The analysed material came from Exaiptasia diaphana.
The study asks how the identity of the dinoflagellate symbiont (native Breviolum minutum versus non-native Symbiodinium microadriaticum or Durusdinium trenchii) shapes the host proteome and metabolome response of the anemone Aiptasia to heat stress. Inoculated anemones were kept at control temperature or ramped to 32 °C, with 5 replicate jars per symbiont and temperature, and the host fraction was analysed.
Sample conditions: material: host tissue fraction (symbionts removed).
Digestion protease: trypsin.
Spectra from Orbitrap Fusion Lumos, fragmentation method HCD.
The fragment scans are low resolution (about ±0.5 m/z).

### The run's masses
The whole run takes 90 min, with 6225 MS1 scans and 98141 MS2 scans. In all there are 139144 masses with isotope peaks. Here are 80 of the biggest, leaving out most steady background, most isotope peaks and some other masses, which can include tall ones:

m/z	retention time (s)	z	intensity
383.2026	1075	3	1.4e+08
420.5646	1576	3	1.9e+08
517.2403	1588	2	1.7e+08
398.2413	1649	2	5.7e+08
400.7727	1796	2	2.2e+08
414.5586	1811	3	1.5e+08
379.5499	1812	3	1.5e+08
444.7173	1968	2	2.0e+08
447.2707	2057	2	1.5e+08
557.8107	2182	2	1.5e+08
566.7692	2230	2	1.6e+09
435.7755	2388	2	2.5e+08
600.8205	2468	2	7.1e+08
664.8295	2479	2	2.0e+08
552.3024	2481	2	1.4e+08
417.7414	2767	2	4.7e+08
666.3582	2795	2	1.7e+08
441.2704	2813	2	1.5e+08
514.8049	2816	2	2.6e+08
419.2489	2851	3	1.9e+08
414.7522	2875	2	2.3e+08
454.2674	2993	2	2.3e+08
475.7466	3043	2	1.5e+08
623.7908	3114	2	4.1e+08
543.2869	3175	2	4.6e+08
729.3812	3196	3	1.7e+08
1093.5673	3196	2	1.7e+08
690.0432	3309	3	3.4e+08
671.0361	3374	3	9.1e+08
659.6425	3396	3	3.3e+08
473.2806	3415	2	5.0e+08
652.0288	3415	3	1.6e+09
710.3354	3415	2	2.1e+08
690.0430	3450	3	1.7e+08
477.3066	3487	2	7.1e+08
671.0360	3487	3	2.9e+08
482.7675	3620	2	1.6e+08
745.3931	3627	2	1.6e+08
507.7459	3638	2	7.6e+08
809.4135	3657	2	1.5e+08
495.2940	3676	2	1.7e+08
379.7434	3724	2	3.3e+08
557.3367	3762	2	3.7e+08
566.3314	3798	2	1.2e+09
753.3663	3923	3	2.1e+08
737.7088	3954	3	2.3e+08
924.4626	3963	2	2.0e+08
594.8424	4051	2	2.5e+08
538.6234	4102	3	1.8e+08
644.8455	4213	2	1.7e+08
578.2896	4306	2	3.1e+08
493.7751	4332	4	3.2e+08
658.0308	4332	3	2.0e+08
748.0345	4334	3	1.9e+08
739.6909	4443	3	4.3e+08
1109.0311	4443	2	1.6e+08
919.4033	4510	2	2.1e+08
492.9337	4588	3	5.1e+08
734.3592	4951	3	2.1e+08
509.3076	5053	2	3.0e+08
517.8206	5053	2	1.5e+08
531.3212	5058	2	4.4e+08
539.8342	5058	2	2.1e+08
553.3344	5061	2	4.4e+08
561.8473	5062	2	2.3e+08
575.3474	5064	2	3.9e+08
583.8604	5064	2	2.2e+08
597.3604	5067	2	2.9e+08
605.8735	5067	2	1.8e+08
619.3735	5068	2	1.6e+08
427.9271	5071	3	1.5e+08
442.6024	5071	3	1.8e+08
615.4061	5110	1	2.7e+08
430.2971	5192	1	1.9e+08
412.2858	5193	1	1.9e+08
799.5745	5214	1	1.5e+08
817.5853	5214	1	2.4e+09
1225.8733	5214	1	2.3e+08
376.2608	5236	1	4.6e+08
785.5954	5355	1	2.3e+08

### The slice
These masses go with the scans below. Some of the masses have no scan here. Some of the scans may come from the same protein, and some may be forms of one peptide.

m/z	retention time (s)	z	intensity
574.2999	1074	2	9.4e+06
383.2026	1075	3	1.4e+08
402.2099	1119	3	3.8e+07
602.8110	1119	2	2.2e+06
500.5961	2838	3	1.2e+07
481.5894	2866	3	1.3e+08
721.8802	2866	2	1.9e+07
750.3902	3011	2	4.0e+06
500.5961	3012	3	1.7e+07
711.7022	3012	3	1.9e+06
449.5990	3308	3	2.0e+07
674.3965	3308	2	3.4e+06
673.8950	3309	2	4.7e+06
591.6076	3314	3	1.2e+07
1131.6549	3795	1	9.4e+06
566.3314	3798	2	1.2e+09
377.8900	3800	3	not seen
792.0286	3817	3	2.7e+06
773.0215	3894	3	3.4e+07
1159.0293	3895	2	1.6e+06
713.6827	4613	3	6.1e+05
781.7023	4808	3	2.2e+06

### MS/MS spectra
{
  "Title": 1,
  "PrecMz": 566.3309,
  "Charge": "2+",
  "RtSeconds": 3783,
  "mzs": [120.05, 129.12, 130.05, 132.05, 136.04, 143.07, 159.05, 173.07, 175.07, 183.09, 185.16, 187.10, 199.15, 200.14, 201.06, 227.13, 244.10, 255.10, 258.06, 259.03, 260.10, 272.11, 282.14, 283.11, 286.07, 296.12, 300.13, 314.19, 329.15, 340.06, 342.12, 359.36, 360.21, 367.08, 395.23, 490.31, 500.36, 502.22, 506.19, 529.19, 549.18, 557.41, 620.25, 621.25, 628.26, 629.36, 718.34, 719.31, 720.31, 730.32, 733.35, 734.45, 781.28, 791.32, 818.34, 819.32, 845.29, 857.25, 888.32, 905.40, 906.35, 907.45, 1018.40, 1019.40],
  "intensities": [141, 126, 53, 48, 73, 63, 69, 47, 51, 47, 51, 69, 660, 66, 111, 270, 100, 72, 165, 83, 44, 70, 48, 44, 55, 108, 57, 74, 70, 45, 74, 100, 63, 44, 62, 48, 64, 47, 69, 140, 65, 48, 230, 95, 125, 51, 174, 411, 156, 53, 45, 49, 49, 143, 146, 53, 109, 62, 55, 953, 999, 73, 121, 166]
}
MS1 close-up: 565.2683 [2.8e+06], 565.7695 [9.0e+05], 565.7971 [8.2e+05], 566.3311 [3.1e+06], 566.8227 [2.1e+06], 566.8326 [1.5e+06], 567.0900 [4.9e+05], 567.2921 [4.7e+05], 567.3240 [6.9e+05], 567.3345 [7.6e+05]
Candidate peptides: {"ILSVVNFSPR": "confident, 99%"}
Peak assignments: 120.05 F immonium, 175.07 y1, 199.15 a2, 227.13 b2, 255.10 y2-NH3, 272.11 y2, 286.07 a3, 296.12 b3-H2O, 314.19 b3, 342.12 y3-NH3, 395.23 b4-H2O, 506.19 y4, 557.41 precursor-H2O^2, 620.25 y5, 621.25 y5+i, 719.31 y6, 720.31 y6+i, 818.34 y7, 819.32 y7+i, 888.32 y8-NH3, 905.40 y8, 1018.40 y9

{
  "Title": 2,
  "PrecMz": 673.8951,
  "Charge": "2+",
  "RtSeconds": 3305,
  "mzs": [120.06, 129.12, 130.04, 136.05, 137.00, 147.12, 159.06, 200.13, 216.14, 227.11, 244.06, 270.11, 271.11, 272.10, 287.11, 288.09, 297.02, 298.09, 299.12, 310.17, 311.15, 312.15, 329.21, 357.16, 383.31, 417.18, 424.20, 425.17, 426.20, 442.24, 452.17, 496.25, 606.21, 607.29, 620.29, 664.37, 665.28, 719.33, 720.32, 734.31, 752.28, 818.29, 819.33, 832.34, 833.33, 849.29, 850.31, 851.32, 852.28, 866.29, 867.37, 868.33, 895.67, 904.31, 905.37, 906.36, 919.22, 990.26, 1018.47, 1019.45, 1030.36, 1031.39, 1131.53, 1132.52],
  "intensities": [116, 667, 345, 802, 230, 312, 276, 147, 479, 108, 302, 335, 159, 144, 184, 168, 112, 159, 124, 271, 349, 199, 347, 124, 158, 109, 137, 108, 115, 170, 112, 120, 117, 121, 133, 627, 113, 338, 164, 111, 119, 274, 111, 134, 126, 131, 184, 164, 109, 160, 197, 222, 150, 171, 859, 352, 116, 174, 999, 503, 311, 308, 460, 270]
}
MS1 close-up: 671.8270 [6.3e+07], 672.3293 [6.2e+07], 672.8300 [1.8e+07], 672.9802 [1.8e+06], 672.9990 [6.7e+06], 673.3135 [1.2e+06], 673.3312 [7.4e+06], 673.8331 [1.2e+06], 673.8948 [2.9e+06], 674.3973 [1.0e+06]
Compared with scan 1, this peptide measures about 215.13 Da heavier. Shared peaks include scan 1's y2, y5, y6, y7, y8 and y9. Shifted by that mass: that scan's b2 to 442.24 (b4 here).
Candidate peptides: {"SKILSVVNFSPR": "confident, 98%"}
Peak assignments: 120.06 F immonium, 216.14 b2, 272.10 y2, 311.15 b3-H2O, 329.21 b3, 424.20 b4-H2O, 442.24 b4, 620.29 y5, 719.33 y6, 720.32 y6+i, 818.29 y7, 819.33 y7+i, 905.37 y8, 906.36 y8+i, 1018.47 y9, 1019.45 y9+i, 1131.53 y10, 1132.52 y10+i

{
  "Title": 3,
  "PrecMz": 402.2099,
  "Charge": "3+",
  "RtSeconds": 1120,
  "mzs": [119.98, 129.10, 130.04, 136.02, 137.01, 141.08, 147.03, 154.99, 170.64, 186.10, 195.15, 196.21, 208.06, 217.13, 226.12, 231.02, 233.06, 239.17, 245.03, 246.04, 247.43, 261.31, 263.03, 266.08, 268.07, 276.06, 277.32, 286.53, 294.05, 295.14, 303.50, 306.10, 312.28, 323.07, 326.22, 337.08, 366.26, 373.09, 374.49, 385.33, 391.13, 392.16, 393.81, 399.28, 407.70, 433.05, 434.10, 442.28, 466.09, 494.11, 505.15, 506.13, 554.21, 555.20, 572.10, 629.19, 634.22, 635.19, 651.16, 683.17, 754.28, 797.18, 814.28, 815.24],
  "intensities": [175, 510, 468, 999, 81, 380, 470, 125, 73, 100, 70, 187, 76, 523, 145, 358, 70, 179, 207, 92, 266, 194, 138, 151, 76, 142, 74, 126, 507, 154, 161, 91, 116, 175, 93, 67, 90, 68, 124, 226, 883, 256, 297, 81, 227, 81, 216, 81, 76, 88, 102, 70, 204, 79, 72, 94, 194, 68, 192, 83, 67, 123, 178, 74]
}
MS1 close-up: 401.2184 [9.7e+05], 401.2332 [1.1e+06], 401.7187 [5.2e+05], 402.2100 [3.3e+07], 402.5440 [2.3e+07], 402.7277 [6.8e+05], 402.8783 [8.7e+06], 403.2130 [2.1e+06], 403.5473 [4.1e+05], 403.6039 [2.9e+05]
Candidate peptides: {"[Carbamidomethyl]-KHQAEYPFK": "probable, 85%"}
Peak assignments: 119.98 F immonium, 129.10 y1-H2O, 136.02 Y immonium, 147.03 y1, 186.10 b1, 196.21 y3^2, 226.12 b3^2, 276.06 y2-H2O, 294.05 y2, 306.10 b2-NH3, 323.07 b2, 326.22 b5^2, 373.09 y3-H2O, 391.13 y3, 392.16 y3+i, 407.70 b6^2, 434.10 b3-NH3, 554.21 y4, 555.20 y4+i, 651.16 b5, 683.17 y5, 754.28 y6, 814.28 b6, 815.24 b6+i

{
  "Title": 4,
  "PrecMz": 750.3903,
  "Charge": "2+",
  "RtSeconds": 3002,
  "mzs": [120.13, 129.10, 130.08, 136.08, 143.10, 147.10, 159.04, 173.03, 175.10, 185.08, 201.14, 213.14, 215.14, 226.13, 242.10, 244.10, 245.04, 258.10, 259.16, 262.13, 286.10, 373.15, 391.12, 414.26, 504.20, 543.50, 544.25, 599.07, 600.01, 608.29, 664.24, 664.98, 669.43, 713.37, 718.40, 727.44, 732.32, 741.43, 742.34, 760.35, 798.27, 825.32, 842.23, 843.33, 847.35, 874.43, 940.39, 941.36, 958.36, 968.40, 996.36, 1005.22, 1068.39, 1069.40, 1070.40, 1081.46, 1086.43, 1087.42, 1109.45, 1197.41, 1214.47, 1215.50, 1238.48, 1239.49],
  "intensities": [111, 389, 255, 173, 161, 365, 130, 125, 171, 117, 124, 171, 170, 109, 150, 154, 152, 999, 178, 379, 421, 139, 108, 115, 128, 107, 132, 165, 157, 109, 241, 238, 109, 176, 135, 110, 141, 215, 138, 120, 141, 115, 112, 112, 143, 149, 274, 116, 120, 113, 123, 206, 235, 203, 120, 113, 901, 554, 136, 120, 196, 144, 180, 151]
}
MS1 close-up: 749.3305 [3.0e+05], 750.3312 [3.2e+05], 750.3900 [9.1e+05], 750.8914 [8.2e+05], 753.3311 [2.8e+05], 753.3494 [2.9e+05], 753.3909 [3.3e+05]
Candidate peptides: {"[Carbamidomethyl]-DLQPDRLTLEDK": "probable, 85%", "D[Carbamidomethyl]LQPDRLTLEDK": "unlikely, 5%"}
Positional isomers that this scan does not fully resolve.
Peak assignments (first sequence): 129.10 y1-H2O, 147.10 y1, 173.03 b1, 244.10 y2-H2O, 258.10 a2, 262.13 y2, 286.10 b2, 373.15 y3-H2O, 391.12 y3, 414.26 b3, 504.20 y4, 608.29 b5-H2O or y10^2, 664.24 y11^2, 718.40 y6, 741.43 precursor-H2O^2, 874.43 y7, 996.36 b8, 1086.43 y9, 1087.42 y9+i, 1109.45 b9, 1214.47 y10, 1215.50 y10+i, 1238.48 b10, 1239.49 b10+i

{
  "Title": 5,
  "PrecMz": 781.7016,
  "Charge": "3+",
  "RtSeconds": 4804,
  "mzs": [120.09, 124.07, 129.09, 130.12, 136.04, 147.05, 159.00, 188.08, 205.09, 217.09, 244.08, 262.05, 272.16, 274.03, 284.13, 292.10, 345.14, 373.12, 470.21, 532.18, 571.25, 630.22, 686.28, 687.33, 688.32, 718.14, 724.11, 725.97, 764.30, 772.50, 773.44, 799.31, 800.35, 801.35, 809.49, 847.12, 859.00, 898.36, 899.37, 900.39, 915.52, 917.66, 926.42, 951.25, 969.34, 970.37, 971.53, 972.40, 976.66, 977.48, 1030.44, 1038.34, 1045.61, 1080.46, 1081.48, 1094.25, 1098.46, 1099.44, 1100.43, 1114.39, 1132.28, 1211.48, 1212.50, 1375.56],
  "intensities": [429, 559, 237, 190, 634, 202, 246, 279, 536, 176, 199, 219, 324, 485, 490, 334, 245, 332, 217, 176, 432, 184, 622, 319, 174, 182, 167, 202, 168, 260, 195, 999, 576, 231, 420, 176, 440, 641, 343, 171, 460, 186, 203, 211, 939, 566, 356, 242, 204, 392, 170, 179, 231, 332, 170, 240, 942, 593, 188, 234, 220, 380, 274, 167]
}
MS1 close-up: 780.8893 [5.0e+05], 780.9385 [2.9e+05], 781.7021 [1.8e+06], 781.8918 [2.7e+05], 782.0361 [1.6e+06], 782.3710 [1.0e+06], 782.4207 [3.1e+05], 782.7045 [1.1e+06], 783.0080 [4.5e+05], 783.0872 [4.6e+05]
Candidate peptides: {"GM[Oxidation]SVTC[Carbamidomethyl]TSEYIEAVIDTSVHK": "confident, 99%"}
Peak assignments: 129.09 y1-H2O, 136.04 Y immonium, 147.05 y1, 205.09 b2, 274.03 b3-H2O, 284.13 y2, 292.10 b3, 373.12 b4-H2O, 470.21 y4, 571.25 y5, 686.28 y6, 687.33 y6+i, 764.30 b14-H2O^2 or b14-NH3^2, 799.31 y7, 800.35 y7+i, 898.36 y8, 899.37 y8+i, 926.42 y16^2, 951.25 b9-H2O, 969.34 b9, 970.37 b9+i, 1030.44 b19^2, 1098.46 y10, 1099.44 y10+i, 1114.39 b10-H2O, 1132.28 b10, 1211.48 y11, 1212.50 y11+i

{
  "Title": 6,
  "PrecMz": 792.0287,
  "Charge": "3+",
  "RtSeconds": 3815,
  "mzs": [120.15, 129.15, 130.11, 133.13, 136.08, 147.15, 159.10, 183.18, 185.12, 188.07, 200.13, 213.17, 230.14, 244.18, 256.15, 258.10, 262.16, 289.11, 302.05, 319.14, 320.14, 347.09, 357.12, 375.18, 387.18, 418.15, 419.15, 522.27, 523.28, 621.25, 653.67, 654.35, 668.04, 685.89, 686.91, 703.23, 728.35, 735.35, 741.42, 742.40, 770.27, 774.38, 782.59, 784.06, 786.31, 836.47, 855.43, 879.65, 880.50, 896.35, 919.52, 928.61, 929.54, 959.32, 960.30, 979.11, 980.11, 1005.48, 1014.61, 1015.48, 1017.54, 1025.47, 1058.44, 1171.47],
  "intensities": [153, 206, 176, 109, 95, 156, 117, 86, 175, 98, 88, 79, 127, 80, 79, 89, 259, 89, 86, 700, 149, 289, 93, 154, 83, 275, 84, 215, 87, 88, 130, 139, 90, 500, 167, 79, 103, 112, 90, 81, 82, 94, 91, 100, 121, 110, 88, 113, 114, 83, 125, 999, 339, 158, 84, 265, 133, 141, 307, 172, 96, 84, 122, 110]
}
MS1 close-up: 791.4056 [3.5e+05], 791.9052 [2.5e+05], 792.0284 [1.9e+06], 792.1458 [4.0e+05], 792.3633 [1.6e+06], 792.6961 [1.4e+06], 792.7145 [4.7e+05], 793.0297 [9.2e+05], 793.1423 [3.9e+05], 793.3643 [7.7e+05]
Candidate peptides: {"C[Carbamidomethyl]WATPSSDSGD[Carbamidomethyl]KEQFVFIDK": "possible, 50%", "C[Carbamidomethyl]WATPSSDSGDK[Carbamidomethyl]EQFVFIDK": "unlikely, 10%", "C[Carbamidomethyl]WATPSSDSGDKE[Carbamidomethyl]QFVFIDK": "unlikely, 5%", "C[Carbamidomethyl]WATPSSD[Carbamidomethyl]SGDKEQFVFIDK": "unlikely, 5%"}
Positional isomers that this scan does not fully resolve.
Peak assignments (first sequence): 120.15 F immonium, 133.13 a1, 147.15 y1, 159.10 W immonium, 188.07 y3^2, 244.18 y2-H2O, 262.16 y2, 319.14 a2, 347.09 b2, 375.18 y3, 418.15 b3, 419.15 b3+i, 522.27 y4, 523.28 y4+i, 621.25 y5, 703.23 b6, 735.35 y12^2, 786.31 precursor-H2O^3, 836.47 y14^2, 896.35 y7, 928.61 y16^2, 979.11 y17^2, 1014.61 y18^2, 1025.47 y8

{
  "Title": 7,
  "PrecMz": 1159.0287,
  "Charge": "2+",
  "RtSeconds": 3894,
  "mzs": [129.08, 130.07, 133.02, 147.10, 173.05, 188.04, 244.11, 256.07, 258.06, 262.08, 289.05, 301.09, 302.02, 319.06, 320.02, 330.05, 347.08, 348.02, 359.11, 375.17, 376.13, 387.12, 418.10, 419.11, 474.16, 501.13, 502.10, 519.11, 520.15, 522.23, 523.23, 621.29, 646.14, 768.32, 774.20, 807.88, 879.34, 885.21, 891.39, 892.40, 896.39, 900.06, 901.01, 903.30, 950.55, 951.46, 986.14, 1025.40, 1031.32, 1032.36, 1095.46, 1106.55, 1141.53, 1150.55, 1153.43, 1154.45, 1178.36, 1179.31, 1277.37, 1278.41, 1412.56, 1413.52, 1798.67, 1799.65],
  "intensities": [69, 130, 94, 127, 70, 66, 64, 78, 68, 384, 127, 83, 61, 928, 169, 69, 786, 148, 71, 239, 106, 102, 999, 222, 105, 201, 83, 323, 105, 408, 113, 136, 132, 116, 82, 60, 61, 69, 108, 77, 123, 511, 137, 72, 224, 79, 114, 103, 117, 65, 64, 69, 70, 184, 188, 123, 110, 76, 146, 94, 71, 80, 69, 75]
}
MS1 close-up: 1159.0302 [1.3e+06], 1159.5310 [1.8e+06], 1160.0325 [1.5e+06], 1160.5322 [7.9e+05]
Candidate peptides: {"C[Carbamidomethyl]WATPSSDSGDKEQFVFIDK": "confident, 99%"}
Peak assignments: 129.08 y1-H2O, 130.07 y1-NH3, 133.02 a1, 147.10 y1, 244.11 y2-H2O, 262.08 y2, 319.06 a2, 330.05 b2-NH3, 347.08 b2, 375.17 y3, 418.10 b3, 419.11 b3+i, 501.13 b4-H2O, 502.10 b4-H2O+i, 519.11 b4, 520.15 b4+i, 522.23 y4, 523.23 y4+i, 621.29 y5, 768.32 y6, 807.88 y14^2, 879.34 y7-NH3, 896.39 y7, 900.06 y16^2, 950.55 y17^2, 986.14 y18^2, 1025.40 y8, 1031.32 b10-H2O, 1153.43 y9, 1154.45 y9+i, 1412.56 y12, 1798.67 y16, 1799.65 y16+i

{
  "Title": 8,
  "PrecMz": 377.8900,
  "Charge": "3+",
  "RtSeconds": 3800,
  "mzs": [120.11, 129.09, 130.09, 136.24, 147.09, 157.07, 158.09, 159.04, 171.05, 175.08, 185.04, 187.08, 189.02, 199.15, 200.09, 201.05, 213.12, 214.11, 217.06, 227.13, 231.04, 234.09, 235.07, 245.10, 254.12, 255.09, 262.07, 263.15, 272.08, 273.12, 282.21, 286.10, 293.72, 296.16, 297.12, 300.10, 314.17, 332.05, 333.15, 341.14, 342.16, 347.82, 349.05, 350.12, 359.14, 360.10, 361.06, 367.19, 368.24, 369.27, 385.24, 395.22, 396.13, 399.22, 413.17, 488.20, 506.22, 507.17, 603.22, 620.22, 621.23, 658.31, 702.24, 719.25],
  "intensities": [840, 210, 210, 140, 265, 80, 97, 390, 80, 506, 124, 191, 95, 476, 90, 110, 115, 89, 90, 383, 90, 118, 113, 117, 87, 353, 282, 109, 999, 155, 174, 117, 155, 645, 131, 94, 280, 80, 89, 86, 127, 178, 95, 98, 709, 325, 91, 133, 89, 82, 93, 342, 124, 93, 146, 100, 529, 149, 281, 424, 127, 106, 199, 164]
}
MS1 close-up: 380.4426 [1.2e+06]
Same neutral mass as scan 1, at another charge and at about the same time. The peaks in common include scan 1's b2, b3, y1, y2, y4, y5 and y6.
Candidate peptides: {"ILSVVNFSPR": "confident, 99%"}
Peak assignments: 120.11 F immonium, 157.07 y1-H2O, 175.08 y1, 199.15 a2, 227.13 b2, 255.09 y2-NH3, 272.08 y2, 296.16 b3-H2O, 314.17 b3, 341.14 y3-H2O, 342.16 y3-NH3, 359.14 y3, 385.24 a4, 395.22 b4-H2O, 396.13 b4-H2O+i, 413.17 b4, 488.20 y4-H2O, 506.22 y4, 507.17 y4+i, 620.22 y5, 621.23 y5+i, 719.25 y6

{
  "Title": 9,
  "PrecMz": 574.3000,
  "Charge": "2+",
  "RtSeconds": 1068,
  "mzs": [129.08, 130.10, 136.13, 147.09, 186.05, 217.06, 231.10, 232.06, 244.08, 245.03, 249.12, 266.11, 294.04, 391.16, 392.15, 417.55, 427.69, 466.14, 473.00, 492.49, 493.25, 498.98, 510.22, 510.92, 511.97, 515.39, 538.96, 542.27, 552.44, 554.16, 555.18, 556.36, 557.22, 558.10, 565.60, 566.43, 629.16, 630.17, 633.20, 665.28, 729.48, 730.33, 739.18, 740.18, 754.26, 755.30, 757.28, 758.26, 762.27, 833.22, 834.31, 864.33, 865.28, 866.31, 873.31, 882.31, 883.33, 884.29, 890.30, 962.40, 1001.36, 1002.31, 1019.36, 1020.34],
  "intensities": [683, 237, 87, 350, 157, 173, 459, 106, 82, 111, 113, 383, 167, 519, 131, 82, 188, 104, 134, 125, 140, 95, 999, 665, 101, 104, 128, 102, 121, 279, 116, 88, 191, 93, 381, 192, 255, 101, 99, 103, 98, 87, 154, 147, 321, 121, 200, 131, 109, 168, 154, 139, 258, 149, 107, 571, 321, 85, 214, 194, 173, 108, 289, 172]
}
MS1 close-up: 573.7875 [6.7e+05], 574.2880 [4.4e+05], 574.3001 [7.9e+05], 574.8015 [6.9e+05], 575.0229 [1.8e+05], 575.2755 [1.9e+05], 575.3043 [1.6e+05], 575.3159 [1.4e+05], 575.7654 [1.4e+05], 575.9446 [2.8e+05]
Relative to scan 3, the neutral mass is about 57.02 Da lighter. Shared peaks include that scan's y1, y2, y3, y4 and y6. Moved by the same mass: scan 3's b2 to 266.11, b6 to 757.28.
Candidate peptides: {"KHQAEYPFK": "confident, 99%"}
Peak assignments: 129.08 y1-H2O, 147.09 y1, 249.12 b2-NH3, 266.11 b2, 294.04 y2, 391.16 y3, 392.15 y3+i, 510.22 y8^2, 554.16 y4, 555.18 y4+i, 565.60 precursor-H2O^2, 739.18 b6-H2O, 754.26 y6, 755.30 y6+i, 757.28 b6, 864.33 y7-H2O, 865.28 y7-NH3, 866.31 y7-NH3+i, 882.31 y7, 883.33 y7+i, 1001.36 b8, 1019.36 y8, 1020.34 y8+i

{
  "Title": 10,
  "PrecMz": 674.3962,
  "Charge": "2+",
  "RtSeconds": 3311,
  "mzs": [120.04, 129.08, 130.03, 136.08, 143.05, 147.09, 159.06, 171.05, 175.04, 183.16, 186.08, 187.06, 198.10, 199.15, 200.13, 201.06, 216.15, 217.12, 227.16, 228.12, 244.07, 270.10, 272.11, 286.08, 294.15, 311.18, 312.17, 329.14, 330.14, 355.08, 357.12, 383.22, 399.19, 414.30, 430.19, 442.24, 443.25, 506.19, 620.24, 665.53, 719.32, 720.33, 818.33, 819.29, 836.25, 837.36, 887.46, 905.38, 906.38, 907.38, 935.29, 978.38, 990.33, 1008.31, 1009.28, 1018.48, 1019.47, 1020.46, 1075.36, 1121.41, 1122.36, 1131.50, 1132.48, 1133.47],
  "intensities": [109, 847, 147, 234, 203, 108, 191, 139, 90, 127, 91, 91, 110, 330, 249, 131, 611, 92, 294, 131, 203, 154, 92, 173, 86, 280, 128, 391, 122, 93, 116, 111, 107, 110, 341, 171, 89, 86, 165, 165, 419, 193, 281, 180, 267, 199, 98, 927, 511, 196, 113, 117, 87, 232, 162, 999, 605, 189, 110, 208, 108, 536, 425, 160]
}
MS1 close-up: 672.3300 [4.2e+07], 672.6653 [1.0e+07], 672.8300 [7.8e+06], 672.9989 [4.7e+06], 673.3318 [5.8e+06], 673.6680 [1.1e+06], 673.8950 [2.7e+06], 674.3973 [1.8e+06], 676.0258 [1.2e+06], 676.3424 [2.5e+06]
Candidate peptides: {"SKILSVVNFSPR as its M+1 isotope": "confident, 99%"}
Peak assignments: 120.04 F immonium, 175.04 y1, 198.10 b2-H2O, 216.15 b2, 272.11 y2, 311.18 b3-H2O, 329.14 b3, 414.30 a4, 442.24 b4, 506.19 y4, 620.24 y5, 719.32 y6, 720.33 y6+i, 818.33 y7, 819.29 y7+i, 905.38 y8, 906.38 y8+i, 1018.48 y9, 1019.47 y9+i, 1131.50 y10, 1132.48 y10+i

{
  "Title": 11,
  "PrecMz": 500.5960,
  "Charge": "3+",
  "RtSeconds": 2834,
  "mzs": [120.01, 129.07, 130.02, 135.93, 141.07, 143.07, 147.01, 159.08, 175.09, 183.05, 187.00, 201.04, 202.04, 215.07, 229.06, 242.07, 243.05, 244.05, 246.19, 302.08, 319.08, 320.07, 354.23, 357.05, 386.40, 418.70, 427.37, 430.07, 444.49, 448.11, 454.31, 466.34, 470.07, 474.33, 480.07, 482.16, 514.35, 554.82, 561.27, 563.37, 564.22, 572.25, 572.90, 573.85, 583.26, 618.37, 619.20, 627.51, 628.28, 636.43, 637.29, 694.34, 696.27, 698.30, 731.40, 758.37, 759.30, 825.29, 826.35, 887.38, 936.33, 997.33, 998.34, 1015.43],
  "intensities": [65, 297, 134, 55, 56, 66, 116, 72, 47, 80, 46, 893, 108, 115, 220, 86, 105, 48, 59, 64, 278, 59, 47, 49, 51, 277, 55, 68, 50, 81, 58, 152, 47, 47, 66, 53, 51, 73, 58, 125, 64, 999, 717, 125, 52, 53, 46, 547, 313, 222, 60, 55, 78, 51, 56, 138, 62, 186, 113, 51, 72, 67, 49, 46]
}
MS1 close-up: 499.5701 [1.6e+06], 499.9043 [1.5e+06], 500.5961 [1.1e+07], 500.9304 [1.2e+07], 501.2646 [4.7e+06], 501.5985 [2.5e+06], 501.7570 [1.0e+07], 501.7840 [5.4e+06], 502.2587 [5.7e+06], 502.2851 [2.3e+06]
Candidate peptides: {"DLQPDRLTLED[Carbamidomethyl]K": "probable, 85%", "DLQPDRLTLE[Carbamidomethyl]DK": "unlikely, 5%"}
Positional isomers that this scan does not fully resolve.
Peak assignments (first sequence): 129.07 y1-H2O, 147.01 y1, 201.04 a2, 229.06 b2, 302.08 y2-NH3, 319.08 y2, 357.05 b3, 430.07 y3-H2O, 448.11 y3, 454.31 b4, 466.34 y7^2, 561.27 y4, 563.37 y9-H2O^2, 572.25 y9^2, 627.51 y10-H2O^2, 636.43 y10^2, 758.37 y6-NH3, 759.30 y6-NH3+i

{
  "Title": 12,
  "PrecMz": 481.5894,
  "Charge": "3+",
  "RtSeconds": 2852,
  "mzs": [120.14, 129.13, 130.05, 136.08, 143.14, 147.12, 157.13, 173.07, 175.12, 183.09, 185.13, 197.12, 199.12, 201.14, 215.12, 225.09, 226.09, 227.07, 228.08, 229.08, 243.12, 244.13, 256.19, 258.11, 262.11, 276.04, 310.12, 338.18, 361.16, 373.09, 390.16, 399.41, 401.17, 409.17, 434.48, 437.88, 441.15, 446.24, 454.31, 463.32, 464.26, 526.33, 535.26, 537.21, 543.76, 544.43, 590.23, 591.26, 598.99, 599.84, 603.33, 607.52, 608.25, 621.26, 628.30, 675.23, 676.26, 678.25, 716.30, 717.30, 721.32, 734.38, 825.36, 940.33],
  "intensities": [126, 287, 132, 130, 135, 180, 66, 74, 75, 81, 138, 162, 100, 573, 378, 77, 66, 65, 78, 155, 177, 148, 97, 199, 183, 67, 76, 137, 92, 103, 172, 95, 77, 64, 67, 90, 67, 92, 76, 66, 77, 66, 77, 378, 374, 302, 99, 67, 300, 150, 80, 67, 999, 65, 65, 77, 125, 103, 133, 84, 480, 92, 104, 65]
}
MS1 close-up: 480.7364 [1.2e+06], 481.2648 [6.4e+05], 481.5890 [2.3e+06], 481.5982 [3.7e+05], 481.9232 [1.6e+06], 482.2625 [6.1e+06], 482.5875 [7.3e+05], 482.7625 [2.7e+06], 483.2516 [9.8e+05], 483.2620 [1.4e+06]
Compared with scan 4, this peptide measures about 57.02 Da lighter. Recurring here: that scan's y1 and y2. Shifted by that mass: scan 4's b2 to 229.08.
Candidate peptides: {"DLQPDRLTLEDK": "confident, 99%"}
Peak assignments: 129.13 y1-H2O, 147.12 y1, 201.14 a2, 229.08 b2, 262.11 y2, 373.09 y3-H2O, 437.88 y7^2, 454.31 b4, 543.76 y9^2, 598.99 y10-H2O^2, 608.25 y10^2

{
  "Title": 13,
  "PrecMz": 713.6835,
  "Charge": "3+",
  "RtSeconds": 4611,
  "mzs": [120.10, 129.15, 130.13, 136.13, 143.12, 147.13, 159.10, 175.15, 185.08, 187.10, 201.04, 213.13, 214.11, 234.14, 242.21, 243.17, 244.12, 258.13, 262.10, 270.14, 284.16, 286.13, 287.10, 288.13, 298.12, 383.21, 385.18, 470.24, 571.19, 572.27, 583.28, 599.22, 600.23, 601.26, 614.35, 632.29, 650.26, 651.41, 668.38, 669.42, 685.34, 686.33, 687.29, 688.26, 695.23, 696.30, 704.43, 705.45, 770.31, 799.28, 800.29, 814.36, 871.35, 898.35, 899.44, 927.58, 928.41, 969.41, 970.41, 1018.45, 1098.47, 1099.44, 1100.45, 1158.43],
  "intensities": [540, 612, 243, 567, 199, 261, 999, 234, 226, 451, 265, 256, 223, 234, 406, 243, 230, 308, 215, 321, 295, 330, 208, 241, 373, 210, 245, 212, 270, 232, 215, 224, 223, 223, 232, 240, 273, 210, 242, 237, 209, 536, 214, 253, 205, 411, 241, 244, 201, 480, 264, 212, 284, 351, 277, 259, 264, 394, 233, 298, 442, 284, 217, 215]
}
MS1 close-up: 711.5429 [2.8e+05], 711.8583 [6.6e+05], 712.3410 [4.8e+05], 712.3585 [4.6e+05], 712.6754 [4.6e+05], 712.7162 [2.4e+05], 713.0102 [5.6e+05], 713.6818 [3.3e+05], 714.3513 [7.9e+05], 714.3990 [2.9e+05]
Compared with scan 5, this peptide measures about 204.05 Da lighter. Recurring here: that scan's y1, y2, y4, y5, y6, y7, y8 and y10.
Candidate peptides: {"SVTC[Carbamidomethyl]TSEYIEAVIDTSVHK": "confident, 99%"}
Peak assignments: 129.15 y1-H2O, 136.13 Y immonium, 147.13 y1, 159.10 a2, 187.10 b2, 270.14 b3-H2O, 284.16 y2, 286.13 y5^2, 288.13 b3, 383.21 y3, 470.24 y4, 571.19 y5, 686.33 y6, 687.29 y6+i, 688.26 y12^2, 799.28 y7, 800.29 y7+i, 898.35 y8, 928.41 b8 or b17^2, 969.41 y9, 970.41 y9+i, 1098.47 y10, 1099.44 y10+i

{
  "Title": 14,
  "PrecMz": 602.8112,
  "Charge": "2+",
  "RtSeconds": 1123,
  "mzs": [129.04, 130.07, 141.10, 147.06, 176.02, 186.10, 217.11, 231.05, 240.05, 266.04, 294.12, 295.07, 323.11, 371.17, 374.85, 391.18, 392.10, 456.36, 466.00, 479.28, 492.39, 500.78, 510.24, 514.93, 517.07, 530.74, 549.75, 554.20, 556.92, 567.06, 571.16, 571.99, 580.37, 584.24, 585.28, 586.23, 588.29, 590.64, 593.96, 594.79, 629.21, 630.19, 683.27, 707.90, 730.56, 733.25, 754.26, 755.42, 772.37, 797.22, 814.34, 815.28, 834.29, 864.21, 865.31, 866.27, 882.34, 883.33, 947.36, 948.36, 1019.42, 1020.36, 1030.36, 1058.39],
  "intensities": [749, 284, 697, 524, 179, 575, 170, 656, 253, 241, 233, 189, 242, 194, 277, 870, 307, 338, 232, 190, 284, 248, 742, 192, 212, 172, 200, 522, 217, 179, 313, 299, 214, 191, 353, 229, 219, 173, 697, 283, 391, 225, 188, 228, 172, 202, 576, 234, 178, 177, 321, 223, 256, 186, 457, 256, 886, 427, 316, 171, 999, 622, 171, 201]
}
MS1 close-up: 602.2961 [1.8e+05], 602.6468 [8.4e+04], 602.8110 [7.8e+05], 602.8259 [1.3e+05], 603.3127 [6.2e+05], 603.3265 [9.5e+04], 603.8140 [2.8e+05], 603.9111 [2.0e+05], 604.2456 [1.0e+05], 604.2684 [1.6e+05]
The same neutral mass as scan 3, at another charge and at about the same time. Shared peaks include scan 3's b2, b6, y1, y2, y3, y4, y5 and y6.
Candidate peptides: {"[Carbamidomethyl]-KHQAEYPFK": "likely, 75%", "K[Carbamidomethyl]HQAEYPFK": "unlikely, 15%"}
Positional isomers that this scan does not fully resolve.
Peak assignments (first sequence): 129.04 y1-H2O, 147.06 y1, 186.10 b1, 294.12 y2, 323.11 b2, 391.18 y3, 392.10 y3+i, 456.36 b7^2, 510.24 y8^2, 554.20 y4, 593.96 precursor-H2O^2, 683.27 y5, 754.26 y6, 755.42 y6+i, 797.22 b6-NH3, 814.34 b6, 882.34 y7, 883.33 y7+i, 1019.42 y8, 1020.36 y8+i, 1058.39 b8

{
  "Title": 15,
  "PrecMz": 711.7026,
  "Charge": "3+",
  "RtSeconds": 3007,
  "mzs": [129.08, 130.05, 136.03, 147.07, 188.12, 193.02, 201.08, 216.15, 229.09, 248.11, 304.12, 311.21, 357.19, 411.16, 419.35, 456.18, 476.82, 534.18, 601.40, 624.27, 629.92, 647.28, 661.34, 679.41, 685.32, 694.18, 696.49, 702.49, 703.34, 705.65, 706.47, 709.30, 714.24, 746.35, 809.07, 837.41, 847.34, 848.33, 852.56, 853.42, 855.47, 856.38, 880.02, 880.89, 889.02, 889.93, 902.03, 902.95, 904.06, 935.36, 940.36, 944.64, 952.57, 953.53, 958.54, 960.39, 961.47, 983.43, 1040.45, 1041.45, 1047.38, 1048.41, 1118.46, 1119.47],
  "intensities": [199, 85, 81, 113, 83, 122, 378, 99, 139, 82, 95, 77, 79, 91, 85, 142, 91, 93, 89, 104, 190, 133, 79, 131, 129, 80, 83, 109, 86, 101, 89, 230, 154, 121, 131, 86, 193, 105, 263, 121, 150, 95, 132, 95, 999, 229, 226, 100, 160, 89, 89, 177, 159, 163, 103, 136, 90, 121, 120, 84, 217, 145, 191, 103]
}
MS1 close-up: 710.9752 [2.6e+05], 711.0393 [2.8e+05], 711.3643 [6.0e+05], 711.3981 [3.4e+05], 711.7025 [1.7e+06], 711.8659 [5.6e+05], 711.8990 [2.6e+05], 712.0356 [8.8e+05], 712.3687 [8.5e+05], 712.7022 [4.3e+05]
Relative to scan 11, this peptide measures about 633.32 Da heavier. Shared peaks include scan 11's b2, b3 and y1. Moved by the same mass, divided by the ion's charge: scan 11's y2 to 952.57 (y8 here), y9^2 to 889.02 (y15^2 here).
Candidate peptides: {"DLQPDRLTLEDKSC[Carbamidomethyl]TLTK": "confident, 99%"}
Peak assignments: 129.08 y1-H2O, 147.07 y1, 201.08 a2, 229.09 b2, 248.11 y2, 357.19 b3, 476.82 y8^2, 709.30 y6, 837.41 y7, 889.02 y15^2, 952.57 y8

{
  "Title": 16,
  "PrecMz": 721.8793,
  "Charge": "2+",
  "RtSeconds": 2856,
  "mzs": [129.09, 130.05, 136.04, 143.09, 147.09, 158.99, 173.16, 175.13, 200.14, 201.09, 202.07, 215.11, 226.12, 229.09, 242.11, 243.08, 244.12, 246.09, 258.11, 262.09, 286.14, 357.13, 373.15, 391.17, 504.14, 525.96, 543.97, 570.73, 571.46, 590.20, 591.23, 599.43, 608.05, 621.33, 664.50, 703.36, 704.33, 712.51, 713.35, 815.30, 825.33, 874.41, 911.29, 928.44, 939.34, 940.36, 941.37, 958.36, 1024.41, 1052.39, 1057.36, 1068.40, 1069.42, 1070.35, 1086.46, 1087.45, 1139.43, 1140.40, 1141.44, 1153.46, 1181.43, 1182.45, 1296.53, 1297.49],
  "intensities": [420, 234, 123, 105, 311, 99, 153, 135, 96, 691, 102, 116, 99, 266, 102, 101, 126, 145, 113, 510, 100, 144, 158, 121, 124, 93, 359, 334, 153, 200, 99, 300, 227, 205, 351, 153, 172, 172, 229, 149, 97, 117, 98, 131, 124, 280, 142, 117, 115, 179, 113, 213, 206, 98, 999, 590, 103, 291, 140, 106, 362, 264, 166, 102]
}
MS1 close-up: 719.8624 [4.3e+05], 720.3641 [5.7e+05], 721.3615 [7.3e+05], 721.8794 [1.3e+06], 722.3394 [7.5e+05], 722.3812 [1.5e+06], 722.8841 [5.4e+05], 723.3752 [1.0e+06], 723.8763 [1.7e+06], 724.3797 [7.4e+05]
Same neutral mass as scan 12, at another charge and at about the same time. The peaks in common include that scan's b2, y1, y2 and y9^2.
Candidate peptides: {"DLQPDRLTLEDK": "confident, 99%"}
Peak assignments: 129.09 y1-H2O, 147.09 y1, 201.09 a2, 229.09 b2, 262.09 y2, 357.13 b3, 373.15 y3-H2O, 391.17 y3, 504.14 y4, 543.97 y9^2, 664.50 y11^2, 874.41 y7, 939.34 b8, 1052.39 b9, 1086.46 y9, 1087.45 y9+i, 1181.43 b10, 1182.45 b10+i, 1296.53 b11, 1297.49 b11+i

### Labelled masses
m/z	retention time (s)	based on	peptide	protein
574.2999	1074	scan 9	KHQAEYPFK	ZP domain-containing protein (A0A913X4J0)
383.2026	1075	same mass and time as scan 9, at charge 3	KHQAEYPFK	ZP domain-containing protein (A0A913X4J0)
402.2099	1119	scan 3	[Carbamidomethyl]-KHQAEYPFK	ZP domain-containing protein (A0A913X4J0)
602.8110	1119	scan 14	[Carbamidomethyl]-KHQAEYPFK (site uncertain)	ZP domain-containing protein (A0A913X4J0)
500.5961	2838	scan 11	DLQPDRLTLED[Carbamidomethyl]K (site uncertain)	ZP domain-containing protein (A0A913X4J0)
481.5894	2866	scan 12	DLQPDRLTLEDK	ZP domain-containing protein (A0A913X4J0)
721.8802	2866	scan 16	DLQPDRLTLEDK	ZP domain-containing protein (A0A913X4J0)
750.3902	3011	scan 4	[Carbamidomethyl]-DLQPDRLTLEDK (site uncertain)	ZP domain-containing protein (A0A913X4J0)
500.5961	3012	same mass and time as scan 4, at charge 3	[Carbamidomethyl]-DLQPDRLTLEDK (site uncertain)	ZP domain-containing protein (A0A913X4J0)
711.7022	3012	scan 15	DLQPDRLTLEDKSC[Carbamidomethyl]TLTK	ZP domain-containing protein (A0A913X4J0)
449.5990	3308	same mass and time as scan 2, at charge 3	SKILSVVNFSPR	ZP domain-containing protein (A0A913X4J0)
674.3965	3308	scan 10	SKILSVVNFSPR as its M+1 isotope	ZP domain-containing protein (A0A913X4J0)
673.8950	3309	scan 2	SKILSVVNFSPR	ZP domain-containing protein (A0A913X4J0)
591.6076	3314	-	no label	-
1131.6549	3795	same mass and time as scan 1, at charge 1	ILSVVNFSPR	ZP domain-containing protein (A0A913X4J0)
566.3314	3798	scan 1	ILSVVNFSPR	ZP domain-containing protein (A0A913X4J0)
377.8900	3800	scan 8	ILSVVNFSPR	ZP domain-containing protein (A0A913X4J0)
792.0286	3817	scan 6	C[Carbamidomethyl]WATPSSDSGD[Carbamidomethyl]KEQFVFIDK (uncertain)	ZP domain-containing protein (A0A913X4J0), if the peptide is right
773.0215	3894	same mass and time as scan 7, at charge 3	C[Carbamidomethyl]WATPSSDSGDKEQFVFIDK	ZP domain-containing protein (A0A913X4J0)
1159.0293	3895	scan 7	C[Carbamidomethyl]WATPSSDSGDKEQFVFIDK	ZP domain-containing protein (A0A913X4J0)
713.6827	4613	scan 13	SVTC[Carbamidomethyl]TSEYIEAVIDTSVHK	ZP domain-containing protein (A0A913X4J0)
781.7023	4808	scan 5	GM[Oxidation]SVTC[Carbamidomethyl]TSEYIEAVIDTSVHK	ZP domain-containing protein (A0A913X4J0)

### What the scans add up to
- Scans 1, 2, 3, 4, 5, 7, 8, 9, 10, 11, 12, 13, 14, 15 and 16: 8 peptides of ZP domain-containing protein (A0A913X4J0). These scans cover residues 29-67, 115-123, 129-140 and 203-222 of its 376 residues. Scan 6 may belong here too.